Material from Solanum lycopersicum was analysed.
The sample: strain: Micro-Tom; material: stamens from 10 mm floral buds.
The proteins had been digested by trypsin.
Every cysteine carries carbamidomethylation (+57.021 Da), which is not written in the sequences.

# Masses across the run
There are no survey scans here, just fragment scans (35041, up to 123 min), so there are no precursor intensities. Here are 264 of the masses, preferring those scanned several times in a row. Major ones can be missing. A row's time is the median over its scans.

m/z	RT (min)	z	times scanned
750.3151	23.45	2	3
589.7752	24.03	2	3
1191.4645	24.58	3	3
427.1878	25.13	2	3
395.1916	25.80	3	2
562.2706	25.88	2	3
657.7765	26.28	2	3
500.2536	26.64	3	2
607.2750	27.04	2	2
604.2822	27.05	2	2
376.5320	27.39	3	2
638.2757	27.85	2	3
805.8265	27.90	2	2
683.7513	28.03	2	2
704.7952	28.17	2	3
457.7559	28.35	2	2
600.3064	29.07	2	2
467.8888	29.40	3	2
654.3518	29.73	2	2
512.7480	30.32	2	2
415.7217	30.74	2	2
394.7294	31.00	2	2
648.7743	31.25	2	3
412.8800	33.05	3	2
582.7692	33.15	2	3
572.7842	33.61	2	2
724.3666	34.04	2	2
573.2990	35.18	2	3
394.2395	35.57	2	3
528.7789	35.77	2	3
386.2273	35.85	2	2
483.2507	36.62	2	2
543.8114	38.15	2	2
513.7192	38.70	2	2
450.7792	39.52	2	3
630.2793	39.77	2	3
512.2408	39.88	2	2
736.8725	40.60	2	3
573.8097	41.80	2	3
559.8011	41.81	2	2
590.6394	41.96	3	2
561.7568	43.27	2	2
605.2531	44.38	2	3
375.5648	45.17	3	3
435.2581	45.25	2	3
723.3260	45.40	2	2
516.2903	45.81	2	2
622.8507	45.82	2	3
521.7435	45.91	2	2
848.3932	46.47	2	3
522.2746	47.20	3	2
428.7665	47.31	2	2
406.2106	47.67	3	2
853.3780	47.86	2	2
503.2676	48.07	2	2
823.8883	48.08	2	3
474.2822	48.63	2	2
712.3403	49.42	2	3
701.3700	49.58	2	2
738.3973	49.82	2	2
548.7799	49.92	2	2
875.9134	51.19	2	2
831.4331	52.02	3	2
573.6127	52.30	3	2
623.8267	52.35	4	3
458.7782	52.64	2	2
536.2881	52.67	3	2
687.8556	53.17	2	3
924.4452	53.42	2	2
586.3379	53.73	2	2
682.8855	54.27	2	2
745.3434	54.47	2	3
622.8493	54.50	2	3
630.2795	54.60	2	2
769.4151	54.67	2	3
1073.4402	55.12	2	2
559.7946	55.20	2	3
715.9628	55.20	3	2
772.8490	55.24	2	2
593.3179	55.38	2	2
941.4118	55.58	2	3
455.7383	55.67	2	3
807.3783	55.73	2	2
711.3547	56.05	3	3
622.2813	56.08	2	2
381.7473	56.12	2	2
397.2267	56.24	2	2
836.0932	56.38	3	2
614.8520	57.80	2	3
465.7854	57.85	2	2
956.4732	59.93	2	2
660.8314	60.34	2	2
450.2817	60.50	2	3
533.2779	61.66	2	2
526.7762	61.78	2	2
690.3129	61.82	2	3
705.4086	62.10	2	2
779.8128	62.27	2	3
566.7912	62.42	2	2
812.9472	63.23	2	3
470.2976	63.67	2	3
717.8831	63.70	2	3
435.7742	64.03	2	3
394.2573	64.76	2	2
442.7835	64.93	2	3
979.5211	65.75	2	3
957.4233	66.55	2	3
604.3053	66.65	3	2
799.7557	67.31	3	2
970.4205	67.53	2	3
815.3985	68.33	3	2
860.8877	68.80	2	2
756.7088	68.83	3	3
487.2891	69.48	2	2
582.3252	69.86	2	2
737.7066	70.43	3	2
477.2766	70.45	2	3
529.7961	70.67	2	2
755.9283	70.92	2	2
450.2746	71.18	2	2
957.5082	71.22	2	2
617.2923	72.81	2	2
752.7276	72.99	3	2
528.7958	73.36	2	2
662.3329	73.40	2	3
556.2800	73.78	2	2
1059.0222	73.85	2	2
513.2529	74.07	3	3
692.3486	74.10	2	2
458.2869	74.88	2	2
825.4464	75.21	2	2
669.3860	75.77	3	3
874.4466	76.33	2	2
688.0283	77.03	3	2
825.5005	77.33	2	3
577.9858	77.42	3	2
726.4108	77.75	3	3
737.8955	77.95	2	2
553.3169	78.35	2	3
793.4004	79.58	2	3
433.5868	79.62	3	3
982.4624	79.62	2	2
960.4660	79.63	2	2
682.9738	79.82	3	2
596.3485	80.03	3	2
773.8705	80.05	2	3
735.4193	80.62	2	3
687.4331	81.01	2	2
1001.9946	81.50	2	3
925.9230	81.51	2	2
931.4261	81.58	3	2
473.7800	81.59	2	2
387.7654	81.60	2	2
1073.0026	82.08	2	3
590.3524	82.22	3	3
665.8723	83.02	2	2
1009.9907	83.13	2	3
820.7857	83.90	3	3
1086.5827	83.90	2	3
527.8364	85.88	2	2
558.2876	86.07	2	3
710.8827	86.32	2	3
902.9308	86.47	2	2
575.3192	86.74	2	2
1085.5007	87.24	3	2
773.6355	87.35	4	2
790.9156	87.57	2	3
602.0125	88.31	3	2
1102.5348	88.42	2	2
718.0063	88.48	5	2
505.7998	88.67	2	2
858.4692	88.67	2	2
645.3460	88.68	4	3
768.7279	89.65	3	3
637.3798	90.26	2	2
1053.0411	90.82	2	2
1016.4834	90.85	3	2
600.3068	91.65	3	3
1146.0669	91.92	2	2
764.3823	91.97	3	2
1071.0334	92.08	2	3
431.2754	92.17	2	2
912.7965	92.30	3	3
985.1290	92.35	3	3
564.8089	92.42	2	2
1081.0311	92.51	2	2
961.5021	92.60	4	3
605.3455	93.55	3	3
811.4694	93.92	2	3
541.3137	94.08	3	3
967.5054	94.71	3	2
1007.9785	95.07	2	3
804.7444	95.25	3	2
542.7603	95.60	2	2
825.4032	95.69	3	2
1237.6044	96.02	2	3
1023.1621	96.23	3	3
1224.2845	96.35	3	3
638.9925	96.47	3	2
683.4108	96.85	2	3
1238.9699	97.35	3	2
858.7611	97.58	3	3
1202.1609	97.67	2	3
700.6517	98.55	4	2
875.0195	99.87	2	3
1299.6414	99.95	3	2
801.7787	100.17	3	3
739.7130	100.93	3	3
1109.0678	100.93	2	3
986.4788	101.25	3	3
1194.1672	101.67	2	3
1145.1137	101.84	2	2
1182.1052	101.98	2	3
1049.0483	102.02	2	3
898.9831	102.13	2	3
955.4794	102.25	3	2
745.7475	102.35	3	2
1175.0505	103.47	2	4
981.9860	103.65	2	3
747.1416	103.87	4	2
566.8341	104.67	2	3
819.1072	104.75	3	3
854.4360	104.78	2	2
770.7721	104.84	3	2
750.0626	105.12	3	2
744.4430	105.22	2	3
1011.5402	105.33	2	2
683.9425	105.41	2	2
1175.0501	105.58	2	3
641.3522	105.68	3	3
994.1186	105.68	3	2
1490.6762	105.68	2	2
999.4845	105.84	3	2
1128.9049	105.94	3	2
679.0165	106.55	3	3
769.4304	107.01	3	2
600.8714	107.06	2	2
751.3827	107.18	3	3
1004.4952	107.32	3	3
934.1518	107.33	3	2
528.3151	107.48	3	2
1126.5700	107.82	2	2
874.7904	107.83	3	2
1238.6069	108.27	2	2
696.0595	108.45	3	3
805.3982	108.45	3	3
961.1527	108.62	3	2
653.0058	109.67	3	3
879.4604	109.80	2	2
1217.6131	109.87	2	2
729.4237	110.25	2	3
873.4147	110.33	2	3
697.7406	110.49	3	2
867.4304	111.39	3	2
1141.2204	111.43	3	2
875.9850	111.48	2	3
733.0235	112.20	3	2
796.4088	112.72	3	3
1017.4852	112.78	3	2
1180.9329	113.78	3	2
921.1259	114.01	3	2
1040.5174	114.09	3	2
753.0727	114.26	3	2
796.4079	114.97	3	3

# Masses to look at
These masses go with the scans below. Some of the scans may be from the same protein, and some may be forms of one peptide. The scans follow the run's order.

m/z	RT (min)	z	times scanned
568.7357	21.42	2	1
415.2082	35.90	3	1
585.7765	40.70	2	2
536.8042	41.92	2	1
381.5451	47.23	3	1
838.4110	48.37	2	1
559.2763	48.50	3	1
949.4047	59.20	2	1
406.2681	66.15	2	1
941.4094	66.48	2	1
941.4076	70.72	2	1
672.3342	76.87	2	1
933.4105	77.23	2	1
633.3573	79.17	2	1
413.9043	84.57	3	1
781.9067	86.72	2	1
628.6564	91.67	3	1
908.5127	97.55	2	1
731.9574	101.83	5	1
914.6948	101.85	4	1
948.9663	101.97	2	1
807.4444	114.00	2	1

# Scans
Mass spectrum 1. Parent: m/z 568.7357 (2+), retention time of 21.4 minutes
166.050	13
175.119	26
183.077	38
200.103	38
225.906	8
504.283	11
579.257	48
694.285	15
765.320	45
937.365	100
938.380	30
Ions assigned: 175.12 = y1; 183.08 = b2-NH3; 200.10 = b2; 579.26 = y5; 694.29 = y6; 765.32 = y7; 937.37 = y9
Best candidate: AQGDADSAMDR (confidence 0.99)
Protein: 40S ribosomal protein S21 (LOC101254027, A0A3Q7EFJ5)

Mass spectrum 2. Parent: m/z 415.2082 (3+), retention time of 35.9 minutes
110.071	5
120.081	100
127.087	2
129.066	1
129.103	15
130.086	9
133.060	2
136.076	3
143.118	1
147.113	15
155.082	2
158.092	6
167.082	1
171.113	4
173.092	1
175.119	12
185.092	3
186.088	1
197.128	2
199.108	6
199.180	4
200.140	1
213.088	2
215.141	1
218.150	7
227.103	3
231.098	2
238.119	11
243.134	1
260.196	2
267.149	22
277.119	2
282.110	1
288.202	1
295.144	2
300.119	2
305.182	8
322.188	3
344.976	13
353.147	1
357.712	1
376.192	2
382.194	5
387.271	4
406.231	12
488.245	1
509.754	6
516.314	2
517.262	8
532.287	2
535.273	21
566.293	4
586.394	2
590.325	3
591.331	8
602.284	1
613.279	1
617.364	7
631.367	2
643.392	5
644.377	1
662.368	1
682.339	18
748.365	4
Ions assigned: -
Best candidate: no reliable match

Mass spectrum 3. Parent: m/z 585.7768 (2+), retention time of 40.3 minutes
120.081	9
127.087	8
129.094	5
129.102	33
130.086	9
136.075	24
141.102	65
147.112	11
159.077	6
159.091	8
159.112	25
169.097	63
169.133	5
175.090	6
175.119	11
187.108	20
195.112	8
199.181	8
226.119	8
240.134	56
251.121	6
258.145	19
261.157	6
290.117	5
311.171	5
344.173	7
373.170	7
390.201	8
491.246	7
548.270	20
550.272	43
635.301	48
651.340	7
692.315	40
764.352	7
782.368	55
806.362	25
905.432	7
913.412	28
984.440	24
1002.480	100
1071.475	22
Ions assigned: 120.08 = imm(F); 129.10 = y1-H2O; 130.09 = y1-NH3; 147.11 = y1; 159.08 = internal SA; 159.11 = a2; 169.10 = b2-H2O; 187.11 = b2; 240.13 = b3-H2O; 258.15 = b3; 290.12 = internal SAM; 373.17 = y3-NH3; 390.20 = y3; 491.25 = y4; 548.27 = y5; 635.30 = y6; 764.35 = y7-H2O; 782.37 = y7; 913.41 = y8; 984.44 = y9; 1071.48 = y10
Best candidate: VSAMFSGTQDK (confidence 0.99)
Protein: LIM zinc-binding domain-containing protein (A0A3Q7GLD9)

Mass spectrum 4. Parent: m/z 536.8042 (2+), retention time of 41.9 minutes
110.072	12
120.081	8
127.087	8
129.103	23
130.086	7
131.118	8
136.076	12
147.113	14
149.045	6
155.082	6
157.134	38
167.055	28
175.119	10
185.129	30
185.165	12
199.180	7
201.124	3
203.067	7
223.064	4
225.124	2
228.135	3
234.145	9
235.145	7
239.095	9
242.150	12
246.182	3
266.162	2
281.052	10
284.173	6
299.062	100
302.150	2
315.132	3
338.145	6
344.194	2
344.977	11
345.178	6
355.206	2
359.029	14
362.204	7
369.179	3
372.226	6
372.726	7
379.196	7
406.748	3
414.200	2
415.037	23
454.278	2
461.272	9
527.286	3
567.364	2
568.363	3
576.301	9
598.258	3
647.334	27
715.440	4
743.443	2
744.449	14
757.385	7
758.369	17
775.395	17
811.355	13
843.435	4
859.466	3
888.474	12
Ions assigned: 129.10 = y1-H2O; 130.09 = y1-NH3; 147.11 = y1; 157.13 = a2; 185.13 = b2; 234.15 = y2; 315.13 = internal QAD; 344.19 = y3-H2O; 345.18 = y3-NH3; 362.20 = y3; 379.20 = y7-H2O^2; 414.20 = internal QADV; 461.27 = y4; 576.30 = y5; 647.33 = y6; 757.39 = y7-H2O; 758.37 = y7-NH3; 775.40 = y7; 888.47 = y8
Best candidate: ALLQADVQSK (confidence 0.99)
Protein: 3'(2'),5'-bisphosphate nucleotidase (A0A3Q7HI48)

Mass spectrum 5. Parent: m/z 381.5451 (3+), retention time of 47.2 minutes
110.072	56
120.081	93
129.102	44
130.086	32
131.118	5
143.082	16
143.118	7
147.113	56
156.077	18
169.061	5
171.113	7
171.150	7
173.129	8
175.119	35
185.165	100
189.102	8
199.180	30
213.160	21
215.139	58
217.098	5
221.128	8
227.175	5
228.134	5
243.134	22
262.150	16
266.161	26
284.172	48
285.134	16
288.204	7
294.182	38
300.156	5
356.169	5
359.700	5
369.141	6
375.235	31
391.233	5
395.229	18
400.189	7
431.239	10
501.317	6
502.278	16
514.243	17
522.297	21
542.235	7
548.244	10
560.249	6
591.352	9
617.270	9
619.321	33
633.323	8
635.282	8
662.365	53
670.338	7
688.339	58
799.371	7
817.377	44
Ions assigned: 110.07 = imm(H); 120.08 = imm(F); 129.10 = y1-H2O; 130.09 = y1-NH3; 147.11 = y1; 185.17 = a2; 199.18 = internal IL-CO; 213.16 = b2; 215.14 = internal LE-CO; 227.18 = internal IL; 243.13 = internal LE; 266.16 = y2-H2O; 284.17 = y2; 285.13 = internal FH; 300.16 = internal LEG; 356.17 = internal AFH; 400.19 = y7-H2O^2; 431.24 = y3; 502.28 = y4; 670.34 = y6-H2O; 688.34 = y6; 799.37 = y7-H2O; 817.38 = y7
Best candidate: VILEGEAFHK (confidence 0.99)
Protein: LIM zinc-binding domain-containing protein (A0A3Q7GLD9)

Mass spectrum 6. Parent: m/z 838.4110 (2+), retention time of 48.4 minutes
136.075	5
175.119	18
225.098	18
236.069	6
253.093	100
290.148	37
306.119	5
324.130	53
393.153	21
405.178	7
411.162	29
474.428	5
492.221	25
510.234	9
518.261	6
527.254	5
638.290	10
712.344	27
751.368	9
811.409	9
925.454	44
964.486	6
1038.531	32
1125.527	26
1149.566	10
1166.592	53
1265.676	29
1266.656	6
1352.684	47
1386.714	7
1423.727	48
Ions assigned: 175.12 = y1; 225.10 = a2; 253.09 = b2; 290.15 = y2; 306.12 = b3-H2O; 324.13 = b3; 393.15 = b4-H2O; 405.18 = y3; 411.16 = b4; 492.22 = b5-H2O; 510.23 = b5; 518.26 = y4; 638.29 = b6; 712.34 = y6; 751.37 = b7; 811.41 = y7; 925.45 = y8; 964.49 = b9; 1038.53 = y9; 1149.57 = y10-NH3; 1166.59 = y10; 1265.68 = y11; 1352.68 = y12; 1423.73 = y13
Best candidate: DHASVQLNVGHLDDR (confidence 0.99)
Protein: 40S ribosomal protein S21 (LOC101254027, A0A3Q7EFJ5)

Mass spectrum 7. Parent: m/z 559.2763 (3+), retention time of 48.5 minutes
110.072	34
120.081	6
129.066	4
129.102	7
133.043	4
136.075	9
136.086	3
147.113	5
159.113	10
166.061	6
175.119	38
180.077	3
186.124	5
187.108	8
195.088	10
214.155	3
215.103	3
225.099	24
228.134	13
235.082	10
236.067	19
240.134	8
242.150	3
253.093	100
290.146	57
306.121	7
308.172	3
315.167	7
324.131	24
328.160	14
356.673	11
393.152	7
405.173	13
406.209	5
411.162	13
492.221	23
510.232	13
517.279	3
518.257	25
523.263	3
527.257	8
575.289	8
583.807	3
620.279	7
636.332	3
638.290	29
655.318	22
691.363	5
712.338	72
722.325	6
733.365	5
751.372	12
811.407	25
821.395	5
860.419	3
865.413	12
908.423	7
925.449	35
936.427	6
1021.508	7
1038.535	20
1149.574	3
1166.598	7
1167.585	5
Same neutral mass as scan 6, at another charge and at about the same time. The peaks in common include that scan's y2, y3, y4, y6, y7, y8, y9 and y10.
Ions assigned: 110.07 = imm(H); 159.11 = internal SV-CO; 175.12 = y1; 187.11 = internal SV; 195.09 = internal GH; 214.16 = internal QL-CO; 225.10 = a2; 228.13 = internal VQ; 235.08 = b2-H2O; 242.15 = internal QL; 253.09 = b2; 290.15 = y2; 306.12 = b3-H2O; 308.17 = internal GHL; 315.17 = internal SVQ; 324.13 = b3; 328.16 = y5^2; 356.67 = y6^2; 393.15 = b4-H2O; 405.17 = y3; 406.21 = y7^2; 411.16 = b4; 492.22 = b5-H2O; 510.23 = b5; 518.26 = y4; 575.29 = y10-NH3^2; 620.28 = b6-H2O; 636.33 = b12^2; 638.29 = b6; 655.32 = y5; 712.34 = y6; 733.37 = b7-H2O; 751.37 = b7; 811.41 = y7; 865.41 = b8; 908.42 = y8-NH3; 925.45 = y8; 1021.51 = b10; 1038.54 = y9; 1149.57 = y10-NH3; 1166.60 = y10
Best candidate: DHASVQLNVGHLDDR (confidence 0.99)
Protein: 40S ribosomal protein S21 (LOC101254027, A0A3Q7EFJ5)

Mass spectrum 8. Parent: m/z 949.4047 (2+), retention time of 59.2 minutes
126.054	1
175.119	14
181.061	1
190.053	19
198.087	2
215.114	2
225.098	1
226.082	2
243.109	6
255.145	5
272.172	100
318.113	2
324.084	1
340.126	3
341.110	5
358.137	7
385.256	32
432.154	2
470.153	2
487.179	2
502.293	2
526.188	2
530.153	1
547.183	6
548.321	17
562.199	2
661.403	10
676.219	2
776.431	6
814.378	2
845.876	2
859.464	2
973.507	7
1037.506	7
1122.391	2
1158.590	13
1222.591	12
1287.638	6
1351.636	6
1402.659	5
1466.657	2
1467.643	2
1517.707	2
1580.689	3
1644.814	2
Ions assigned: 175.12 = y1; 190.05 = b1; 215.11 = internal QN-CO; 243.11 = internal QN; 255.15 = y2-NH3; 272.17 = y2; 318.11 = b2; 358.14 = internal QND; 385.26 = y3; 432.15 = b3; 487.18 = internal QNDE; 530.15 = b4-NH3; 547.18 = b4; 548.32 = y4; 661.40 = y5; 676.22 = b5; 776.43 = y6; 845.88 = y14-H2O^2; 859.46 = y7-CH4SO; 973.51 = y8-CH4SO; 1037.51 = y8; 1122.39 = b9; 1158.59 = y10-CH4SO; 1222.59 = y10; 1287.64 = y11-CH4SO; 1351.64 = y11; 1402.66 = y12-CH4SO; 1466.66 = y12; 1580.69 = y13
Best candidate: [Acetyl]-M[Oxidation]QNDEGQNM[Oxidation]DLYIPR (confidence 0.99)
Protein: 40S ribosomal protein S21 (LOC101254027, A0A3Q7EFJ5)

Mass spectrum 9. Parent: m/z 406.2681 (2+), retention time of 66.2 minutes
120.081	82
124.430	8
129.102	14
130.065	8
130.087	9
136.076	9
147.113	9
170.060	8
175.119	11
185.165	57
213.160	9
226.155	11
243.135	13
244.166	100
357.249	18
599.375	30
Ions assigned: 129.10 = y1-H2O; 130.09 = y1-NH3; 147.11 = y1; 185.17 = a2; 213.16 = b2; 226.16 = y2-H2O; 243.14 = internal LE; 244.17 = y2; 357.25 = y3; 599.38 = y5
Best candidate: IVLELPK (confidence 0.90)
Protein: Cell wall hydroxyproline-rich glycoprotein (A0A3Q7IH57)

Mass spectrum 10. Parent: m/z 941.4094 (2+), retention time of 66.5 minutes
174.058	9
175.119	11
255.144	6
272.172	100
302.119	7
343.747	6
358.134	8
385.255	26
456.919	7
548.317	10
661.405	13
Against scan 8, this peptide measures about 15.99 Da lighter. The peaks in common include that scan's y1, y2, y3, y4 and y5. Moved by the same mass: that scan's b1 to 174.06, b2 to 302.12.
Ions assigned: 174.06 = b1; 175.12 = y1; 255.14 = y2-NH3; 272.17 = y2; 302.12 = b2; 358.13 = internal QND; 385.26 = y3; 548.32 = y4; 661.41 = y5
Best candidate: [Acetyl]-MQNDEGQNM[Oxidation]DLYIPR (confidence 0.80); or [Acetyl]-M[Oxidation]QNDEGQNMDLYIPR (confidence 0.15)
The site of the modification is ambiguous.
Protein: 40S ribosomal protein S21 (LOC101254027, A0A3Q7EFJ5)

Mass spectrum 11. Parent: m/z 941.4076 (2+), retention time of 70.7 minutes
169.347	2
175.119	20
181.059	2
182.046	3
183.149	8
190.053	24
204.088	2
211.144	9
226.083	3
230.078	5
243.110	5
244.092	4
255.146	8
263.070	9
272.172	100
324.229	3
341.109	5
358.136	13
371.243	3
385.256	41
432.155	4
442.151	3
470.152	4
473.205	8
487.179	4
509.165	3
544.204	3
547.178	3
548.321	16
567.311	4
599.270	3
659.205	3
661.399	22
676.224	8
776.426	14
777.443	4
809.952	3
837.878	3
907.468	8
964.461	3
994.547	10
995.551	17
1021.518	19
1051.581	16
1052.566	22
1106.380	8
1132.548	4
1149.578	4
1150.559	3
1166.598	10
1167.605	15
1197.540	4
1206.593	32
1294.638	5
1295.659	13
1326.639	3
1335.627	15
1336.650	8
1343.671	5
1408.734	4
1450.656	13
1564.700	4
Relative to scan 8, the neutral mass is about 15.99 Da lighter. The peaks in common include scan 8's b4, b5, y1, y2, y3, y4, y5 and y6. Moved by the same mass: that scan's b9 to 1106.38, y8 to 1021.52, y10 to 1206.59, y11 to 1335.63, y12 to 1450.66.
Ions assigned: 175.12 = y1; 183.15 = internal IP-CO; 190.05 = b1; 211.14 = internal IP; 230.08 = internal ND; 243.11 = internal QN; 255.15 = y2-NH3; 272.17 = y2; 358.14 = internal QND; 385.26 = y3; 432.16 = b3; 487.18 = internal QNDE; 547.18 = b4; 548.32 = y4; 659.21 = b5-NH3; 661.40 = y5; 676.22 = b5; 776.43 = y6; 837.88 = y14-H2O^2; 907.47 = y7; 1021.52 = y8; 1106.38 = b9; 1132.55 = y9-NH3; 1149.58 = y9; 1206.59 = y10; 1335.63 = y11; 1450.66 = y12; 1564.70 = y13
Best candidate: [Acetyl]-M[Oxidation]QNDEGQNMDLYIPR (confidence 0.99)
Protein: 40S ribosomal protein S21 (LOC101254027, A0A3Q7EFJ5)
Probable second peptide in the scan: DM[Oxidation]PLLQDGPPPGGFAPVR, 2+, precursor 940.47. Ions: 263.07 = b2; 371.24 = y3; 473.21 = b4; 994.55 = y10; 1166.60 = y12

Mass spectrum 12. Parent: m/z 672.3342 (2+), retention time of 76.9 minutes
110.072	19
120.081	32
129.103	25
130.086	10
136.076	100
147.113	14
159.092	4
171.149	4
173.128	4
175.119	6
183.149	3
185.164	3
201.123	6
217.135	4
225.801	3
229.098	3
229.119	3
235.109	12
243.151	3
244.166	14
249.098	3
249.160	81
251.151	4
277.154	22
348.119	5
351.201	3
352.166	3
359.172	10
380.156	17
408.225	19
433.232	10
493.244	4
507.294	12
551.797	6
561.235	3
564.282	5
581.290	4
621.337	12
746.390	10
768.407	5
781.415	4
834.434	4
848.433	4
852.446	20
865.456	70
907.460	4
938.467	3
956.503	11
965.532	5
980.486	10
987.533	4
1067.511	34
Ions assigned: 120.08 = imm(F); 129.10 = y1-H2O; 130.09 = y1-NH3; 136.08 = imm(Y); 147.11 = y1; 249.16 = a2; 277.15 = b2; 351.20 = y3; 359.17 = internal PFN; 408.23 = y4; 433.23 = y8^2; 507.29 = y5; 621.34 = y6; 768.41 = y7; 848.43 = y8-NH3; 865.46 = y8; 980.49 = y9; 1067.51 = y10
Best candidate: LYSDPFNVGGFK (confidence 0.99)
Protein: ubiquitinyl hydrolase 1 (LOC101248777, A0A3Q7GP67)

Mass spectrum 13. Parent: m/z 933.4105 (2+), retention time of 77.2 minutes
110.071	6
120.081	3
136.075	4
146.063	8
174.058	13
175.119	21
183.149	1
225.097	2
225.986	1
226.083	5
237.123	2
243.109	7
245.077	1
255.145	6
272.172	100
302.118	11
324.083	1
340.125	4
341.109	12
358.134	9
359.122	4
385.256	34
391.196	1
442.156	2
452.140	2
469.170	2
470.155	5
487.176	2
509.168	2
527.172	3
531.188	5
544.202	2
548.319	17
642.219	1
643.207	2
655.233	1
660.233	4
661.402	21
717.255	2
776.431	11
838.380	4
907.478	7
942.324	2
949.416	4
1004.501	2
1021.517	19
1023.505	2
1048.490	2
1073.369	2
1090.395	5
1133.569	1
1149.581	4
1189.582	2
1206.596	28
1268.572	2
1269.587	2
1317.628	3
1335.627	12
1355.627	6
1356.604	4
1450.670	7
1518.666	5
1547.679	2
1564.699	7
Relative to scan 11, the neutral mass is about 15.99 Da lighter. The peaks in common include scan 11's y6, y7, y8, y9, y10, y11, y12 and y13. Shifted by that mass: that scan's b1 to 174.06, b4 to 531.19, b5 to 660.23, b9 to 1090.40.
Ions assigned: 136.08 = imm(Y); 146.06 = a1; 174.06 = b1; 175.12 = y1; 243.11 = internal QN; 245.08 = internal DE; 255.15 = y2-NH3; 272.17 = y2; 302.12 = b2; 341.11 = internal NDE-H2O; 358.13 = internal QND; 359.12 = internal NDE; 385.26 = y3; 487.18 = internal QNDE; 531.19 = b4; 548.32 = y4; 642.22 = b5-H2O; 643.21 = b5-NH3; 660.23 = b5; 661.40 = y5; 717.26 = b6; 776.43 = y6; 838.38 = y14-NH3^2; 907.48 = y7; 942.32 = b8-NH3; 1004.50 = y8-NH3; 1021.52 = y8; 1073.37 = b9-NH3; 1090.40 = b9; 1149.58 = y9; 1189.58 = y10-NH3; 1206.60 = y10; 1317.63 = y11-H2O; 1335.63 = y11; 1450.67 = y12; 1547.68 = y13-NH3; 1564.70 = y13
Best candidate: [Acetyl]-MQNDEGQNMDLYIPR (confidence 0.99)
Protein: 40S ribosomal protein S21 (LOC101254027, A0A3Q7EFJ5)
Probable second peptide in the scan: LPGQGFNVNFAHYSGYVTVNEDSER, 3+, precursor 934.10. Ions: 391.20 = y3; 1048.49 = y9; 1268.57 = y11; 1518.67 = y13

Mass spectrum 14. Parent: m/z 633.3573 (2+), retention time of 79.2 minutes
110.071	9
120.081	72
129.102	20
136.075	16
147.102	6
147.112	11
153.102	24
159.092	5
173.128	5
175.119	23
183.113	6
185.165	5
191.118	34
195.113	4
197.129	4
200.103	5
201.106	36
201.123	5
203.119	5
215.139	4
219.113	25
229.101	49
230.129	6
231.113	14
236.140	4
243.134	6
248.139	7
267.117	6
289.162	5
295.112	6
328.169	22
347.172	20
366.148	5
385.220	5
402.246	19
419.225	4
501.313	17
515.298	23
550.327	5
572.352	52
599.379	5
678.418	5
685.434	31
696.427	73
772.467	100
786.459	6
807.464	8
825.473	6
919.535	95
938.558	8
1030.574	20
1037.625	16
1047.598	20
Ions assigned: 120.08 = imm(F); 173.13 = internal SL-CO; 175.12 = y1; 183.11 = internal SL-H2O; 191.12 = a2; 200.10 = internal AQ; 201.12 = internal SL; 219.11 = b2; 289.16 = y2; 347.17 = b3; 385.22 = y3-NH3; 402.25 = y3; 501.31 = y4; 515.30 = y9-H2O^2; 572.35 = y5; 685.43 = y6; 772.47 = y7; 919.54 = y8; 1030.57 = y9-NH3; 1047.60 = y9
Best candidate: FAQFSLAVINR (confidence 0.90)
Protein: ubiquitinyl hydrolase 1 (LOC101248777, A0A3Q7GP67)

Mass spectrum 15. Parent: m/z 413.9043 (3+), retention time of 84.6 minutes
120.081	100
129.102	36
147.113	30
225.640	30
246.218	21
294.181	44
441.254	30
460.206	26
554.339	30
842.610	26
Ions assigned: 120.08 = imm(F); 129.10 = y1-H2O; 147.11 = y1; 294.18 = y2; 441.25 = y3; 460.21 = b4; 554.34 = y4
Best candidate: TKDDILLFFK (confidence 0.99)
Protein: ubiquitinyl hydrolase 1 (LOC101248777, A0A3Q7GP67)

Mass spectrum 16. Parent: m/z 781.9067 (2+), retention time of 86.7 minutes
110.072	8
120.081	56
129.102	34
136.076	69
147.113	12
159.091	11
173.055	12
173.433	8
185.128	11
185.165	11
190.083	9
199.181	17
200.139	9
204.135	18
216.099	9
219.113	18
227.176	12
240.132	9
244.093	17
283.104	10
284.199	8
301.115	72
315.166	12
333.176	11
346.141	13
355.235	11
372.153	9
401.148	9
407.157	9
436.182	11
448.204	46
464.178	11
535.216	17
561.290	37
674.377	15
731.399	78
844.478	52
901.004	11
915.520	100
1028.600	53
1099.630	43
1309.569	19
Ions assigned: 129.10 = y1-H2O; 136.08 = imm(Y); 147.11 = y1; 173.06 = b2; 185.13 = internal AI; 199.18 = internal LL-CO; 204.14 = y2; 216.10 = internal DQ-CO; 227.18 = internal LL; 244.09 = internal DQ; 283.10 = b3-H2O; 284.20 = internal LGL; 301.12 = b3; 315.17 = y3-H2O; 333.18 = y3; 355.24 = internal IALG; 407.16 = internal DQY; 436.18 = a4; 448.20 = y4; 464.18 = b4; 535.22 = b5; 561.29 = y5; 674.38 = y6; 731.40 = y7; 844.48 = y8; 915.52 = y9; 1028.60 = y10; 1099.63 = y11
Best candidate: GDQYAIALGLLDEGK (confidence 0.99)
Protein: 3'(2'),5'-bisphosphate nucleotidase (A0A3Q7HI48)

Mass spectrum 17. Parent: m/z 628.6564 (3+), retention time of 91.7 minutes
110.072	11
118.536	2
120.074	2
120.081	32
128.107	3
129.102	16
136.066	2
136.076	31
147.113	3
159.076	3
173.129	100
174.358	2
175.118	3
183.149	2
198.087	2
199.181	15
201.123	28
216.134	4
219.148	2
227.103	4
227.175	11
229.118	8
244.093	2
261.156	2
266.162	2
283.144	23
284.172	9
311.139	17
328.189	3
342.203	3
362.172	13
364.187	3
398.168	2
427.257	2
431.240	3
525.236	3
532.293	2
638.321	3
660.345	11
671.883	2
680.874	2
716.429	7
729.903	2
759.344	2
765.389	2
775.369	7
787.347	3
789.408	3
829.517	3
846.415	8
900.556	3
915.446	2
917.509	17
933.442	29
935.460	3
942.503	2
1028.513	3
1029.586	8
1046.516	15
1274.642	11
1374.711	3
Ions assigned: 110.07 = imm(H); 120.08 = imm(F); 129.10 = y1-H2O; 136.08 = imm(Y); 147.11 = y1; 159.08 = internal SA; 173.13 = a2; 199.18 = internal LL-CO; 201.12 = b2; 227.18 = internal LL; 229.12 = internal DL; 244.09 = internal ADG; 266.16 = y2-H2O; 283.14 = internal YF-CO; 284.17 = y2; 311.14 = internal YF; 328.19 = internal VDL; 342.20 = internal DLL; 362.17 = internal FVD; 364.19 = b3; 431.24 = y3; 525.24 = internal YFVD; 532.29 = y4; 660.35 = y6; 775.37 = y7; 846.42 = y8; 933.44 = y9; 1028.51 = y10-H2O; 1046.52 = y10; 1274.64 = y12
Best candidate: TVYFVDLLSADGATFHK (confidence 0.99)
Protein: LIM zinc-binding domain-containing protein (A0A3Q7GLD9)

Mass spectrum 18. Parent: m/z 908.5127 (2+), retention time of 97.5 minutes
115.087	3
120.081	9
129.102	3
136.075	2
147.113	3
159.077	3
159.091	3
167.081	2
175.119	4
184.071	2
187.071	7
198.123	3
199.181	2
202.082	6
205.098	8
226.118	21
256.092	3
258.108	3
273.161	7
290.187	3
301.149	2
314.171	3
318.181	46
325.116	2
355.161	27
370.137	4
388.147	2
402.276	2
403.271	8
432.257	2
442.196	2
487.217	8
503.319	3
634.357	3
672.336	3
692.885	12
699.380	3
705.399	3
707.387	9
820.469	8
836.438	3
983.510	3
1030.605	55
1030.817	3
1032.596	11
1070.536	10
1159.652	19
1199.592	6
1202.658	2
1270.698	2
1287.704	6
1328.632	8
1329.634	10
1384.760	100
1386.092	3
Ions assigned: -
Best candidate: unassigned

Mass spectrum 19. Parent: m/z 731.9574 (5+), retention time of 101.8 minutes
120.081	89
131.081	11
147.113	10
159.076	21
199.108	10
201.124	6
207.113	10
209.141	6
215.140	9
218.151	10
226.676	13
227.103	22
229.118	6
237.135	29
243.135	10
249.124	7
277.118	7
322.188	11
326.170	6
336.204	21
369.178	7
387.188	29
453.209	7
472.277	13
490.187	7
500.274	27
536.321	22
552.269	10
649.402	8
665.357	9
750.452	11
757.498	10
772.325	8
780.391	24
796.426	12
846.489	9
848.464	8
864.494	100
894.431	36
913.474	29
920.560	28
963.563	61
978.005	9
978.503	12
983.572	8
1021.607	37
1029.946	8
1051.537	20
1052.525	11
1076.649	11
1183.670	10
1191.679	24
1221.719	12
Ions assigned: 120.08 = imm(F); 147.11 = y1; 201.12 = y2-NH3; 209.14 = a2; 218.15 = y2; 237.14 = b2; 336.20 = b3; 453.21 = internal HVTD; 552.27 = b5; 665.36 = b6; 780.39 = b7; 796.43 = y15^2; 846.49 = y8; 894.43 = b8; 913.47 = y17^2; 978.01 = y18^2; 978.50 = y18^2 iso1; 1051.54 = y19^2; 1183.67 = y11
Best candidate: VHVTDLDNPEEASFFESFEAAHSLHDLSSLIAK (confidence 0.90)
Protein: 3'(2'),5'-bisphosphate nucleotidase (A0A3Q7HI48)
Probable second peptide in the scan: SALDLVNTITIFR, 2+, precursor 731.92. Ions: 159.08 = b2; 322.19 = y2; 387.19 = b4; 500.27 = b5; 536.32 = y4; 649.40 = y5; 750.45 = y6; 864.49 = y7; 963.56 = y8; 1076.65 = y9; 1191.68 = y10

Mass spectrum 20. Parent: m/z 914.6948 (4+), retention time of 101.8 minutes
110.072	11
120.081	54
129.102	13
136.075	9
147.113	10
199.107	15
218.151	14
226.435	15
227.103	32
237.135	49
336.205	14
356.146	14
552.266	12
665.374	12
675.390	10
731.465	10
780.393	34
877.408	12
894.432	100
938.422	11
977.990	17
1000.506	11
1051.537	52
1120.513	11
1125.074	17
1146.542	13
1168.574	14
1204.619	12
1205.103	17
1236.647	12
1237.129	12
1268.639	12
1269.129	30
Same neutral mass as scan 19, at another charge and at about the same time. Recurring here: that scan's b2, b3, b7, b8, y1, y2, y18^2 and y19^2.
Ions assigned: 110.07 = imm(H); 120.08 = imm(F); 129.10 = y1-H2O; 147.11 = y1; 199.11 = internal PE-CO; 218.15 = y2; 227.10 = internal PE; 237.14 = b2; 336.21 = b3; 356.15 = internal PEE; 665.37 = b6; 731.47 = y7; 780.39 = b7; 877.41 = b8-NH3; 894.43 = b8; 977.99 = y18^2; 1051.54 = y19^2; 1120.51 = b10; 1125.07 = y20^2; 1168.57 = y21^2; 1268.64 = y23^2
Best candidate: VHVTDLDNPEEASFFESFEAAHSLHDLSSLIAK (confidence 0.90)
Protein: 3'(2'),5'-bisphosphate nucleotidase (A0A3Q7HI48)

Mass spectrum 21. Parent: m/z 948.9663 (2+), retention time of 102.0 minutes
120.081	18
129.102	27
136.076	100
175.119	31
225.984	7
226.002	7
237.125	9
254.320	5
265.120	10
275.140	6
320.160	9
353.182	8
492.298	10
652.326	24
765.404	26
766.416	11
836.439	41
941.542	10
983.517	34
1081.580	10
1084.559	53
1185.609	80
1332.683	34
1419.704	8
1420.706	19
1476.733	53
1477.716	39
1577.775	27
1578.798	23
Ions assigned: 120.08 = imm(F); 129.10 = a2; 136.08 = imm(Y); 175.12 = y1; 237.13 = internal YT-CO; 265.12 = internal YT; 320.16 = b3; 492.30 = y4; 652.33 = y5; 765.40 = y6; 836.44 = y7; 983.52 = y8; 1084.56 = y9; 1185.61 = y10; 1332.68 = y11; 1419.70 = y12; 1476.73 = y13; 1577.78 = y14
Best candidate: GVYTGSFTTFALCGFIR (confidence 0.99)
Protein: 40S ribosomal protein S21 (LOC101254027, A0A3Q7EFJ5)

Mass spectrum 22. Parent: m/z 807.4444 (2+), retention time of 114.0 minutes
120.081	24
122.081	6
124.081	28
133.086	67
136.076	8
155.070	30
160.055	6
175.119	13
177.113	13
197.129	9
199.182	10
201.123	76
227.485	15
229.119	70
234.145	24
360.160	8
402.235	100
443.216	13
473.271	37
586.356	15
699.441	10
Ions assigned: 201.12 = a2; 229.12 = b2; 234.15 = y2; 360.16 = internal DLM; 402.24 = y4; 443.22 = b4; 473.27 = y5; 586.36 = y6; 699.44 = y7
Best candidate: DLVDLMDLLLAPASK (confidence 0.99)
Protein: Amine oxidase domain-containing protein (A0A3Q7FV19)

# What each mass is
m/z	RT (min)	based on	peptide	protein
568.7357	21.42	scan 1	AQGDADSAMDR	40S ribosomal protein S21 (A0A3Q7EFJ5)
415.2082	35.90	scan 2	unknown	-
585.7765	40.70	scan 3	VSAMFSGTQDK	LIM zinc-binding domain-containing protein (A0A3Q7GLD9)
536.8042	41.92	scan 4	ALLQADVQSK	3'(2'),5'-bisphosphate nucleotidase (A0A3Q7HI48)
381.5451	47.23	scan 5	VILEGEAFHK	LIM zinc-binding domain-containing protein (A0A3Q7GLD9)
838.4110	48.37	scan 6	DHASVQLNVGHLDDR	40S ribosomal protein S21 (A0A3Q7EFJ5)
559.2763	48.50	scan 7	DHASVQLNVGHLDDR	40S ribosomal protein S21 (A0A3Q7EFJ5)
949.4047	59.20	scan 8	[Acetyl]-M[Oxidation]QNDEGQNM[Oxidation]DLYIPR	40S ribosomal protein S21 (A0A3Q7EFJ5)
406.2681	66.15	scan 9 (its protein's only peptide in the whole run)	IVLELPK	Cell wall hydroxyproline-rich glycoprotein (A0A3Q7IH57) (rests on one peptide)
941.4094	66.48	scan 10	[Acetyl]-MQNDEGQNM[Oxidation]DLYIPR (site uncertain)	40S ribosomal protein S21 (A0A3Q7EFJ5)
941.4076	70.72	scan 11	[Acetyl]-M[Oxidation]QNDEGQNMDLYIPR	40S ribosomal protein S21 (A0A3Q7EFJ5)
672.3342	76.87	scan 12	LYSDPFNVGGFK	ubiquitinyl hydrolase 1 (A0A3Q7GP67)
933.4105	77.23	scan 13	[Acetyl]-MQNDEGQNMDLYIPR	40S ribosomal protein S21 (A0A3Q7EFJ5)
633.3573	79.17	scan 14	FAQFSLAVINR	ubiquitinyl hydrolase 1 (A0A3Q7GP67)
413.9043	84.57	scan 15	TKDDILLFFK	ubiquitinyl hydrolase 1 (A0A3Q7GP67)
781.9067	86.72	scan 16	GDQYAIALGLLDEGK	3'(2'),5'-bisphosphate nucleotidase (A0A3Q7HI48)
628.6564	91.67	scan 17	TVYFVDLLSADGATFHK	LIM zinc-binding domain-containing protein (A0A3Q7GLD9)
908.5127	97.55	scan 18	unknown	-
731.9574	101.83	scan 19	VHVTDLDNPEEASFFESFEAAHSLHDLSSLIAK	3'(2'),5'-bisphosphate nucleotidase (A0A3Q7HI48)
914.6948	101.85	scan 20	VHVTDLDNPEEASFFESFEAAHSLHDLSSLIAK	3'(2'),5'-bisphosphate nucleotidase (A0A3Q7HI48)
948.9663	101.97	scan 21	GVYTGSFTTFALCGFIR	40S ribosomal protein S21 (A0A3Q7EFJ5)
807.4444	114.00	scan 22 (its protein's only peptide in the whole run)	DLVDLMDLLLAPASK	Amine oxidase domain-containing protein (A0A3Q7FV19) (rests on one peptide)

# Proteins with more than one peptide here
- Scans 1, 6, 7, 8, 10, 11, 13 and 21: 4 peptides of 40S ribosomal protein S21 (LOC101254027, A0A3Q7EFJ5). These scans cover residues 1-15 and 28-70 of its 82 residues.
- Scans 3, 5 and 17: 3 peptides of LIM zinc-binding domain-containing protein (A0A3Q7GLD9). These scans cover residues 16-32, 95-105 and 119-128 of its 228 residues.
- Scans 4, 16, 19 and 20: 3 peptides of 3'(2'),5'-bisphosphate nucleotidase (A0A3Q7HI48). These scans cover residues 77-86, 195-209 and 262-294 of its 399 residues.
- Scans 12, 14 and 15: 3 peptides of ubiquitinyl hydrolase 1 (LOC101248777, A0A3Q7GP67). These scans cover residues 73-84, 118-128 and 689-698 of its 1119 residues.